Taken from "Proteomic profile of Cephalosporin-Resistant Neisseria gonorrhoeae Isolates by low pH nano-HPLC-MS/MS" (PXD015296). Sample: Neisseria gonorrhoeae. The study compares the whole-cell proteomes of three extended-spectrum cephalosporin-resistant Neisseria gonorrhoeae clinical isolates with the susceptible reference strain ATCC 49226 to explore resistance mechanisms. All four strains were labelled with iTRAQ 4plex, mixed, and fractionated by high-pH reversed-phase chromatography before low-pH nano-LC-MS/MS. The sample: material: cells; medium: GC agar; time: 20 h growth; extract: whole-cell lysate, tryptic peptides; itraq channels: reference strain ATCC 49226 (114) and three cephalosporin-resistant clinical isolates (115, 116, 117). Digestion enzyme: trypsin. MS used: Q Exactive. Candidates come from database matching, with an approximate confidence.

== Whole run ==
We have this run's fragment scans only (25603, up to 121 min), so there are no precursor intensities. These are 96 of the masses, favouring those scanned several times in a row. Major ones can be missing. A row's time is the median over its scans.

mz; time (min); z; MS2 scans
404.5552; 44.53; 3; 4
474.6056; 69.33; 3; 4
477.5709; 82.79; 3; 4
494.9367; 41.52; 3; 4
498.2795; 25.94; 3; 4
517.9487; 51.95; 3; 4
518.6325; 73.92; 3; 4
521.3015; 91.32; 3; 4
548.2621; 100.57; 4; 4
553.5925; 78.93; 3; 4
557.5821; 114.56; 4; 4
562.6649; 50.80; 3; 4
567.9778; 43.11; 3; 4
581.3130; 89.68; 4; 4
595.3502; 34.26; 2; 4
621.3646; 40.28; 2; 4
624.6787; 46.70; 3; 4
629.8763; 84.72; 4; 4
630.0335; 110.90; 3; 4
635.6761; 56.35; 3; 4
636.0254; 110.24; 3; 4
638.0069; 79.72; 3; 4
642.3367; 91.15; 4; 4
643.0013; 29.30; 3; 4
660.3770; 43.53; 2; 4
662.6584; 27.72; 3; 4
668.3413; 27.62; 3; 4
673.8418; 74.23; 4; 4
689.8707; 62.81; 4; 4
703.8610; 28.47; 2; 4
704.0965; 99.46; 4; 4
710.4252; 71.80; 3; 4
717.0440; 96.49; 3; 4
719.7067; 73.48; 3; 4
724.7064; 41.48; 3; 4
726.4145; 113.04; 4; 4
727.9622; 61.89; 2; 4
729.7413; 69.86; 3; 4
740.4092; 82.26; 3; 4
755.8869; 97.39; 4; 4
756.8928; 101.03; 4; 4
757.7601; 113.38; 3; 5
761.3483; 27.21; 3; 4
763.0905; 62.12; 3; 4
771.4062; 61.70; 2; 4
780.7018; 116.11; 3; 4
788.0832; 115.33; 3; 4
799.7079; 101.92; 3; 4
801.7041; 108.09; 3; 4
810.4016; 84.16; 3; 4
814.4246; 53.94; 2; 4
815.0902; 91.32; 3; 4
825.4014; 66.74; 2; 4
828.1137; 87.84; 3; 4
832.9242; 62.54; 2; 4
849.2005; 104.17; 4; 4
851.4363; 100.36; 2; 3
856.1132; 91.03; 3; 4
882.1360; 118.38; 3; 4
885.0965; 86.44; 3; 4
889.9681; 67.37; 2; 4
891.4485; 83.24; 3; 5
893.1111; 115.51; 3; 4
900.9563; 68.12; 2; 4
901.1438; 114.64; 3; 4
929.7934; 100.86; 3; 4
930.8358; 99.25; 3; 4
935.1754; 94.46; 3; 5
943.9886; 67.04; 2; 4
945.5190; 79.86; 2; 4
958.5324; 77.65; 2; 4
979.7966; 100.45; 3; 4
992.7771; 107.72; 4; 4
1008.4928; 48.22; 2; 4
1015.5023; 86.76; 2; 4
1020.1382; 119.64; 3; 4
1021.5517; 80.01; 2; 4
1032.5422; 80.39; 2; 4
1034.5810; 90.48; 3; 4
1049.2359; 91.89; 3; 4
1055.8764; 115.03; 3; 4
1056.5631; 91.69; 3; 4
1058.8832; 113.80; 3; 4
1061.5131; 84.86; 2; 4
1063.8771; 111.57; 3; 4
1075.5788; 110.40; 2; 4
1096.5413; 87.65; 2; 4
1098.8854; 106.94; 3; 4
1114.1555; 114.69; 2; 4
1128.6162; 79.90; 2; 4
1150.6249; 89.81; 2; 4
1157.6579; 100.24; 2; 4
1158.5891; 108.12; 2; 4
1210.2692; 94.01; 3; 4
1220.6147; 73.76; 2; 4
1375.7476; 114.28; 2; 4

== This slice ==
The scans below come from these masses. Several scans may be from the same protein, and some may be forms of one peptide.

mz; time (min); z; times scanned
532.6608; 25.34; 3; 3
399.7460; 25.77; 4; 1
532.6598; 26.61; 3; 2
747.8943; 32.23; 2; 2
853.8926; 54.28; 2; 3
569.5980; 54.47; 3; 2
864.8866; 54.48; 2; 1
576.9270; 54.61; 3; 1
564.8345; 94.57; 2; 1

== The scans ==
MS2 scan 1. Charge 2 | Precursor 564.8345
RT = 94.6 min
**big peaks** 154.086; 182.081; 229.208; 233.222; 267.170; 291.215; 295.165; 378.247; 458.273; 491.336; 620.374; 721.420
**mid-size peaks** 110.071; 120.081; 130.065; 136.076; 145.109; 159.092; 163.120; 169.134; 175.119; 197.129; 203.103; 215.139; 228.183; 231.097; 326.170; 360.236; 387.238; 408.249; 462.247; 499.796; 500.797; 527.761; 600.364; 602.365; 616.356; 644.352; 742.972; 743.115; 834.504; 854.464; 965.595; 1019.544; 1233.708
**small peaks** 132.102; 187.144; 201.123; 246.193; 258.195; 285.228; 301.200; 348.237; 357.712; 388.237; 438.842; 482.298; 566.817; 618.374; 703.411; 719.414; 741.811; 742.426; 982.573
What it could be: none found

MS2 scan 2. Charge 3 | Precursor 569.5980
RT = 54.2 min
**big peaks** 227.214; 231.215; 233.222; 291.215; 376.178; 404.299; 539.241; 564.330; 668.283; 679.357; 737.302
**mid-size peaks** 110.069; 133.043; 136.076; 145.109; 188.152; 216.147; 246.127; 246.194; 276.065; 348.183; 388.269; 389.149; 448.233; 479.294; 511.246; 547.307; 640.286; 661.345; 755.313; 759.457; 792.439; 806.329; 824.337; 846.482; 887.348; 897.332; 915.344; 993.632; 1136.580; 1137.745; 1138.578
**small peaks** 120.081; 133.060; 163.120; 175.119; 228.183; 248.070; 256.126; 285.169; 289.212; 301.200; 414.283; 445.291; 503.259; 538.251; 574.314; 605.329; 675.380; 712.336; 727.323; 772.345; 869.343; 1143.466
What it could be:
1. (itraq4)-AC(cam)YESC(cam)LDC(cam)IK(itraq4), 99%
Protein: Four-helix bundle copper-binding protein (E8M63_12545, A0A1D3GFD9)
Peaks accounted for: 133.04 immonium C(cam) | 136.08 immonium Y | 145.11 cleaved tag | 188.15 a(1) | 216.15 b(1) | 248.07 internal SC(cam) | 276.07 internal DC(cam) | 291.22 y(1) | 348.18 a(2) | 376.18 b(2) | 389.15 internal C(cam)LD | 404.30 y(2) | 511.25 a(3) | 539.24 b(3) | 547.31 y(3)-17 | 564.33 y(3) | 640.29 a(4) | 661.35 y(4)-18 | 668.28 b(4) | 679.36 y(4) | 727.32 a(5) | 737.30 b(5)-18 | 755.31 b(5) | 792.44 y(5) | 887.35 a(6) | 897.33 b(6)-18 | 915.34 b(6) | 1143.47 b(8)

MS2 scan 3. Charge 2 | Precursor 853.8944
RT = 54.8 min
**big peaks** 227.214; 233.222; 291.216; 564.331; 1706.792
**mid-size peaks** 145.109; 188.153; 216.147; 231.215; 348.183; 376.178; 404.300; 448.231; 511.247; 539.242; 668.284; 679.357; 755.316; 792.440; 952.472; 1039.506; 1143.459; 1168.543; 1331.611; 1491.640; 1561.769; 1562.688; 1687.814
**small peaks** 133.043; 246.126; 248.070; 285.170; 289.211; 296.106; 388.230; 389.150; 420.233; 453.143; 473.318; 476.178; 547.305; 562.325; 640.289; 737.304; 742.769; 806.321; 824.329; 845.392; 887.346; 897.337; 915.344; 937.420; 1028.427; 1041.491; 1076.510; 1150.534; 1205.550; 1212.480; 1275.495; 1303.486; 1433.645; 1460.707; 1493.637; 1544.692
Same neutral mass as scan 2, at another charge. Shared peaks include scan 2's b(5), b(6), b(8), y(1), y(2), y(3), y(4) and y(5).
What it could be:
1. (itraq4)-AC(cam)YESC(cam)LDC(cam)IK(itraq4), 99%
Protein: Four-helix bundle copper-binding protein (E8M63_12545, A0A1D3GFD9)
Peaks accounted for: 133.04 immonium C(cam) | 145.11 cleaved tag | 188.15 a(1) | 216.15 b(1) | 248.07 internal SC(cam) | 291.22 y(1) | 348.18 a(2) | 376.18 b(2) | 389.15 internal C(cam)LD | 404.30 y(2) | 453.14 internal C(cam)YE | 511.25 a(3) | 539.24 b(3) | 547.31 y(3)-17 | 564.33 y(3) | 640.29 a(4) | 668.28 b(4) | 679.36 y(4) | 737.30 b(5)-18 | 755.32 b(5) | 792.44 y(5) | 887.35 a(6) | 897.34 b(6)-18 | 915.34 b(6) | 952.47 y(6) | 1028.43 b(7) | 1039.51 y(7) | 1143.46 b(8) | 1150.53 y(8)-18 | 1168.54 y(8) | 1275.50 a(9) | 1303.49 b(9) | 1331.61 y(9) | 1491.64 y(10) | 1706.79 p

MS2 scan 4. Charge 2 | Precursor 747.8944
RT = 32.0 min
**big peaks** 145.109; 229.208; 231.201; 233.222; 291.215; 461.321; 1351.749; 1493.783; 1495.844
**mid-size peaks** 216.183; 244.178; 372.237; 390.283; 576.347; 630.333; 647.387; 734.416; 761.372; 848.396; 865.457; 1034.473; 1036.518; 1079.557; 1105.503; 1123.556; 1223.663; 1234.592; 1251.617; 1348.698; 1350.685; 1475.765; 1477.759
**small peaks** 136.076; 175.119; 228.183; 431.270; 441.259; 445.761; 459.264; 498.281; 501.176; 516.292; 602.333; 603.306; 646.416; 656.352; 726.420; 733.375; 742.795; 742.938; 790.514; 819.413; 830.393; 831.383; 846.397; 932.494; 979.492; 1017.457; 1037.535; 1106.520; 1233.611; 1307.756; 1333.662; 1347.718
What it could be:
1. (itraq4)-VQSGNMSADAVK(itraq4), 99%
Protein: Putative cell division protein FtsN (NCTC11421_00150, A0A378VUM2)
Peaks accounted for: 145.11 cleaved tag | 216.18 a(1) | 244.18 b(1) | 291.22 y(1) | 372.24 b(2) | 390.28 y(2) | 431.27 a(3) | 441.26 b(3)-18 | 459.26 b(3) | 461.32 y(3) | 498.28 b(4)-18 | 516.29 b(4) | 576.35 y(4) | 630.33 b(5) | 647.39 y(5) | 733.38 a(6) | 734.42 y(6) | 761.37 b(6) | 830.39 b(7)-18 | 831.38 b(7)-17 | 848.40 b(7) | 865.46 y(7) | 979.49 y(8) | 1034.47 b(9) | 1036.52 y(9) | 1105.50 b(10) | 1106.52 y(10)-17 | 1123.56 y(10) | 1233.61 y(11)-18 | 1234.59 y(11)-17 | 1251.62 y(11)

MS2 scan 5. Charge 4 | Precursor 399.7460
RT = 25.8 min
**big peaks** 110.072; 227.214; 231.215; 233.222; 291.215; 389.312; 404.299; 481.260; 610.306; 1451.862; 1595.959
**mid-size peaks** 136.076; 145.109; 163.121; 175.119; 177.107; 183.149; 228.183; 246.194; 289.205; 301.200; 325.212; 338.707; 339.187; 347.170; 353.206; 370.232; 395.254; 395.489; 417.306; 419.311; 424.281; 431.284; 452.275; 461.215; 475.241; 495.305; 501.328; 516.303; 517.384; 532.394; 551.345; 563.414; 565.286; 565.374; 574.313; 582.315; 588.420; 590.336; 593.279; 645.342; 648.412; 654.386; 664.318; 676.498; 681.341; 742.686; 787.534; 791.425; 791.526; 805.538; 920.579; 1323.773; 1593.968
What it could be:
1. (itraq4)-K(itraq4)MQDELK(itraq4)K(itraq4), 99%
Protein: Putative cell division protein FtsN (NCTC11421_00150, A0A378VUM2)
Peaks accounted for: 145.11 cleaved tag | 291.22 y(1) | 338.71 b(3)^2 | 389.31 a(1) | 395.49 p-17^4 | 417.31 b(1) | 452.28 y(5)-17^2 | 516.30 y(6)-17^2 | 563.41 y(2) | 590.34 y(7)^2 | 648.41 a(3) | 676.50 y(3) | 787.53 y(4)-18 | 791.43 b(4) | 805.54 y(4) | 920.58 y(5) | 1595.96 p

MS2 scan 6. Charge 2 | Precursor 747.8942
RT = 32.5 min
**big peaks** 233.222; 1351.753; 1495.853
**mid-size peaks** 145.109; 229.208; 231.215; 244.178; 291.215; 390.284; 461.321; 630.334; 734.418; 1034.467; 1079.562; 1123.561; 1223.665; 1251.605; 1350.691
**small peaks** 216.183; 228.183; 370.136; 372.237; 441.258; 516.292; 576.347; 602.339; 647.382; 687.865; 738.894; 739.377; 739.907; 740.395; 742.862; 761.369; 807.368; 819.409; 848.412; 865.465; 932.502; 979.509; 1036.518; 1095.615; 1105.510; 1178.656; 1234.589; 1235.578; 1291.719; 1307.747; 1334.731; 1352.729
The same precursor as scan 4. Recurring here: scan 4's y(4), y(5), y(6), y(7), y(8), y(9), y(10) and y(11).
What it could be:
1. (itraq4)-VQSGNMSADAVK(itraq4), 99%
Protein: Putative cell division protein FtsN (NCTC11421_00150, A0A378VUM2)
Peaks accounted for: 145.11 cleaved tag | 216.18 a(1) | 244.18 b(1) | 291.22 y(1) | 372.24 b(2) | 390.28 y(2) | 441.26 b(3)-18 | 461.32 y(3) | 516.29 b(4) | 576.35 y(4) | 602.34 a(5) | 630.33 b(5) | 647.38 y(5) | 734.42 y(6) | 738.89 p-18^2 | 739.38 p-17^2 | 761.37 b(6) | 848.41 b(7) | 865.47 y(7) | 979.51 y(8) | 1034.47 b(9) | 1036.52 y(9) | 1105.51 b(10) | 1123.56 y(10) | 1234.59 y(11)-17 | 1251.61 y(11)

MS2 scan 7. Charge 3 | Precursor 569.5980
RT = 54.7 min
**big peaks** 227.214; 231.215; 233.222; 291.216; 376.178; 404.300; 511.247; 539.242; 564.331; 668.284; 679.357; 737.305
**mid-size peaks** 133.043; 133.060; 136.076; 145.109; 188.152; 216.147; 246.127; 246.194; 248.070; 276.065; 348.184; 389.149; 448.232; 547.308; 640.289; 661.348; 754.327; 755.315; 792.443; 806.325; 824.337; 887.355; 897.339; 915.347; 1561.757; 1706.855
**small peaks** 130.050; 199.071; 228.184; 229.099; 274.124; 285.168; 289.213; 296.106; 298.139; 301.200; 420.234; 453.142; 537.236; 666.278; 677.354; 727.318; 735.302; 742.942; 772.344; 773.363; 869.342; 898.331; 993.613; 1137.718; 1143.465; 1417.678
Same precursor as scan 2. Shared peaks include that scan's b(5), b(6), b(8), y(1), y(2), y(3), y(4) and y(5).
What it could be:
1. (itraq4)-AC(cam)YESC(cam)LDC(cam)IK(itraq4), 99%
Protein: Four-helix bundle copper-binding protein (E8M63_12545, A0A1D3GFD9)
Peaks accounted for: 133.04 immonium C(cam) | 136.08 immonium Y | 145.11 cleaved tag | 188.15 a(1) | 216.15 b(1) | 246.13 internal C(cam)L-28 | 248.07 internal SC(cam) | 274.12 internal C(cam)L | 276.07 internal DC(cam) | 291.22 y(1) | 348.18 a(2) | 376.18 b(2) | 389.15 internal C(cam)LD | 404.30 y(2) | 453.14 internal C(cam)YE | 511.25 a(3) | 539.24 b(3) | 547.31 y(3)-17 | 564.33 y(3) | 640.29 a(4) | 661.35 y(4)-18 | 668.28 b(4) | 679.36 y(4) | 727.32 a(5) | 737.31 b(5)-18 | 755.32 b(5) | 792.44 y(5) | 887.36 a(6) | 897.34 b(6)-18 | 915.35 b(6) | 1143.47 b(8)

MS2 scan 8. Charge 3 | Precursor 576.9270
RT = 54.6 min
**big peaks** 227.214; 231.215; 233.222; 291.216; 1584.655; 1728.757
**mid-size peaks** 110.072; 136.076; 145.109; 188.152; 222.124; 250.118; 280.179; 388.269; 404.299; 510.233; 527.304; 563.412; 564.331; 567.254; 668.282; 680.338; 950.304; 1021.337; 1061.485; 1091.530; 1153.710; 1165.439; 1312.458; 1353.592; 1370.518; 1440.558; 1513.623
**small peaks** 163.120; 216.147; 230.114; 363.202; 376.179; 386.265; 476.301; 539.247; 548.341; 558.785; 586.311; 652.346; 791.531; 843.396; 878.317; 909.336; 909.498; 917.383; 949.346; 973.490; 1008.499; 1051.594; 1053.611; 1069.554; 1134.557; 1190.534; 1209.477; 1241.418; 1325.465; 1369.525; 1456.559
Compared with scan 3, this peptide measures about 21.98 Da heavier. Recurring here: that scan's b(1), b(2), b(3), b(4), y(1), y(2) and y(3). Shifted by that mass: that scan's b(8) to 1165.44, b(9) to 1325.47, y(7) to 1061.49, y(8) to 1190.53, y(9) to 1353.59.
What it could be:
1. (itraq4)-AC(cam)YESC(cam)LDC(cam)IK(itraq4) plus a sodium ion in place of a proton (+21.982 Da), site not determined, 90%
Protein: Four-helix bundle copper-binding protein (E8M63_12545, A0A1D3GFD9)
Peaks accounted for: 136.08 immonium Y | 145.11 cleaved tag | 188.15 a(1) | 216.15 b(1) | 291.22 y(1) | 376.18 b(2) | 404.30 y(2) | 539.25 b(3) | 564.33 y(3) | 668.28 b(4) | 1061.49 y(7) | 1165.44 b(8) | 1190.53 y(8) | 1325.47 b(9) | 1353.59 y(9) | 1513.62 y(10) | 1728.76 p

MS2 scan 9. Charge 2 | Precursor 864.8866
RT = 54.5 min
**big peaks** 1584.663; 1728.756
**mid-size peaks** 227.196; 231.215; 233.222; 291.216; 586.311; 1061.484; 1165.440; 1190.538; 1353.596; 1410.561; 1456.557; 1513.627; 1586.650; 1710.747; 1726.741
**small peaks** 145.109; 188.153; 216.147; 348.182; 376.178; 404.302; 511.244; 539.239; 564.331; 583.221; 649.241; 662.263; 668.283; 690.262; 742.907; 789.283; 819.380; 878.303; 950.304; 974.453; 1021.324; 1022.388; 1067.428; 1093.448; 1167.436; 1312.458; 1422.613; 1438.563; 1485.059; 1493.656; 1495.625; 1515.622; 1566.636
The same neutral mass as scan 8, in a different charge state and at about the same time. Recurring here: scan 8's b(8), y(1), y(2), y(3), y(7), y(8), y(9) and y(10).
What it could be:
1. (itraq4)-AC(cam)YESC(cam)LDC(cam)IK(itraq4) + a sodium ion in place of a proton (+21.982 Da) (site open), 90%
Protein: Four-helix bundle copper-binding protein (E8M63_12545, A0A1D3GFD9)
Peaks accounted for: 145.11 cleaved tag | 188.15 a(1) | 216.15 b(1) | 291.22 y(1) | 348.18 a(2) | 376.18 b(2) | 404.30 y(2) | 511.24 a(3) | 539.24 b(3) | 564.33 y(3) | 668.28 b(4) | 974.45 y(6) | 1061.48 y(7) | 1165.44 b(8) | 1190.54 y(8) | 1353.60 y(9) | 1410.56 a(10) | 1438.56 b(10) | 1495.63 y(10)-18 | 1513.63 y(10) | 1728.76 p

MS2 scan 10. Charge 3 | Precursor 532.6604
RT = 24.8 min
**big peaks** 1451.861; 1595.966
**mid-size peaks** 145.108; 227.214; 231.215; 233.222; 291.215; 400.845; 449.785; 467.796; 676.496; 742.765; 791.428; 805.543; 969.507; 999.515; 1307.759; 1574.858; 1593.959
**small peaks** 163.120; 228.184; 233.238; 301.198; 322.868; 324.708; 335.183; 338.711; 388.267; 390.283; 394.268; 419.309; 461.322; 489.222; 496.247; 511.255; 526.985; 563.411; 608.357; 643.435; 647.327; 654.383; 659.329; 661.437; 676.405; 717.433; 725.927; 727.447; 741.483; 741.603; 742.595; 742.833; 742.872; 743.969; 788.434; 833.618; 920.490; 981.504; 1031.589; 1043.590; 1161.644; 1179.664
The same neutral mass as scan 5, in a different charge state. The peaks in common include that scan's b(3)^2, b(4), y(1), y(2), y(3) and y(4).
What it could be:
1. (itraq4)-K(itraq4)MQDELK(itraq4)K(itraq4), 99%
Protein: Putative cell division protein FtsN (NCTC11421_00150, A0A378VUM2)
Peaks accounted for: 145.11 cleaved tag | 291.22 y(1) | 338.71 b(3)^2 | 394.27 y(4)-18^2 | 526.99 p-17^3 | 563.41 y(2) | 676.41 b(3) | 676.50 y(3) | 791.43 b(4) | 805.54 y(4) | 1031.59 y(6)-17 | 1161.64 y(7)-18 | 1179.66 y(7) | 1595.97 p

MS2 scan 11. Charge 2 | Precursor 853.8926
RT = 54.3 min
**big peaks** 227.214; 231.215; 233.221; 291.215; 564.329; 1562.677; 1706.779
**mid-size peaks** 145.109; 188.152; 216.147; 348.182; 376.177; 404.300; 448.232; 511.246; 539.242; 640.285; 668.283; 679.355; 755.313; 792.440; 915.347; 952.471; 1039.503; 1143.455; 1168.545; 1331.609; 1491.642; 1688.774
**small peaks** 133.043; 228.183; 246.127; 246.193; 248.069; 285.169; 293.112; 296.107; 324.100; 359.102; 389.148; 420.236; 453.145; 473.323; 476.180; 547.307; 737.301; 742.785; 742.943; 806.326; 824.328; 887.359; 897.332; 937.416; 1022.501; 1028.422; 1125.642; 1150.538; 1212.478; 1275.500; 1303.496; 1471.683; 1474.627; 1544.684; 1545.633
The same neutral mass as scan 2, in a different charge state and at about the same time. Shared peaks include scan 2's b(5), b(6), b(8), y(1), y(2), y(3), y(4) and y(5).
What it could be:
1. (itraq4)-AC(cam)YESC(cam)LDC(cam)IK(itraq4), 99%
Protein: Four-helix bundle copper-binding protein (E8M63_12545, A0A1D3GFD9)
Peaks accounted for: 133.04 immonium C(cam) | 145.11 cleaved tag | 188.15 a(1) | 216.15 b(1) | 248.07 internal SC(cam) | 291.22 y(1) | 293.11 internal YE | 296.11 internal C(cam)Y-28 | 324.10 internal C(cam)Y | 348.18 a(2) | 376.18 b(2) | 389.15 internal C(cam)LD | 404.30 y(2) | 453.15 internal C(cam)YE | 476.18 internal SC(cam)LD | 511.25 a(3) | 539.24 b(3) | 547.31 y(3)-17 | 564.33 y(3) | 640.29 a(4) | 668.28 b(4) | 679.36 y(4) | 737.30 b(5)-18 | 755.31 b(5) | 792.44 y(5) | 897.33 b(6)-18 | 915.35 b(6) | 952.47 y(6) | 1028.42 b(7) | 1039.50 y(7) | 1143.46 b(8) | 1150.54 y(8)-18 | 1168.55 y(8) | 1275.50 a(9) | 1303.50 b(9) | 1331.61 y(9) | 1491.64 y(10) | 1706.78 p

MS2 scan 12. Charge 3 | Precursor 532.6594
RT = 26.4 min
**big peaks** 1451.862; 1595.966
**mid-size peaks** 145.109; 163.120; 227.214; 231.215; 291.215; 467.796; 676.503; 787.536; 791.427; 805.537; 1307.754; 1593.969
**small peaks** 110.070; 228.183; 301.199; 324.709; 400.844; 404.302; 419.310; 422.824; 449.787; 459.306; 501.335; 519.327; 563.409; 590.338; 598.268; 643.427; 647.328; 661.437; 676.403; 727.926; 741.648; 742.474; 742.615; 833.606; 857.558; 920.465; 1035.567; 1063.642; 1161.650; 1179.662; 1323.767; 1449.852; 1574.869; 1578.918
The same neutral mass as scan 5, in a different charge state. Shared peaks include that scan's b(4), y(1), y(2), y(3), y(4) and y(7)^2.
What it could be:
1. (itraq4)-K(itraq4)MQDELK(itraq4)K(itraq4), 99%
Protein: Putative cell division protein FtsN (NCTC11421_00150, A0A378VUM2)
Peaks accounted for: 145.11 cleaved tag | 291.22 y(1) | 563.41 y(2) | 590.34 y(7)^2 | 676.40 b(3) | 676.50 y(3) | 787.54 y(4)-18 | 791.43 b(4) | 805.54 y(4) | 920.47 b(5) | 1161.65 y(7)-18 | 1179.66 y(7) | 1595.97 p

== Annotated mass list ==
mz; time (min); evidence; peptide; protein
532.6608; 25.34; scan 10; (itraq4)-K(itraq4)MQDELK(itraq4)K(itraq4); Putative cell division protein FtsN (A0A378VUM2)
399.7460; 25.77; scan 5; (itraq4)-K(itraq4)MQDELK(itraq4)K(itraq4); Putative cell division protein FtsN (A0A378VUM2)
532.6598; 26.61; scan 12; (itraq4)-K(itraq4)MQDELK(itraq4)K(itraq4); Putative cell division protein FtsN (A0A378VUM2)
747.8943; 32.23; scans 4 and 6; (itraq4)-VQSGNMSADAVK(itraq4); Putative cell division protein FtsN (A0A378VUM2)
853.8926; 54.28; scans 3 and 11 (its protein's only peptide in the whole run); (itraq4)-AC(cam)YESC(cam)LDC(cam)IK(itraq4); Four-helix bundle copper-binding protein (A0A1D3GFD9) (rests on one peptide)
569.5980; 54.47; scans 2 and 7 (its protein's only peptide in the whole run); (itraq4)-AC(cam)YESC(cam)LDC(cam)IK(itraq4); Four-helix bundle copper-binding protein (A0A1D3GFD9) (rests on one peptide)
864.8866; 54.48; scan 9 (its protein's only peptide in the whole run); (itraq4)-AC(cam)YESC(cam)LDC(cam)IK(itraq4) and a sodium ion in place of a proton (+21.982 Da), position not fixed by the fragments; Four-helix bundle copper-binding protein (A0A1D3GFD9) (rests on one peptide)
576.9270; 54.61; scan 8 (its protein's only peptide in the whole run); (itraq4)-AC(cam)YESC(cam)LDC(cam)IK(itraq4) with a sodium ion in place of a proton (+21.982 Da) (unlocalised); Four-helix bundle copper-binding protein (A0A1D3GFD9) (rests on one peptide)
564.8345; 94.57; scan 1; not assigned; -

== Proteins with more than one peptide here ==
- Scans 4, 5, 6, 10 and 12: 2 peptides of Putative cell division protein FtsN (NCTC11421_00150, A0A378VUM2). These scans cover residues 53-72 of its 85 residues.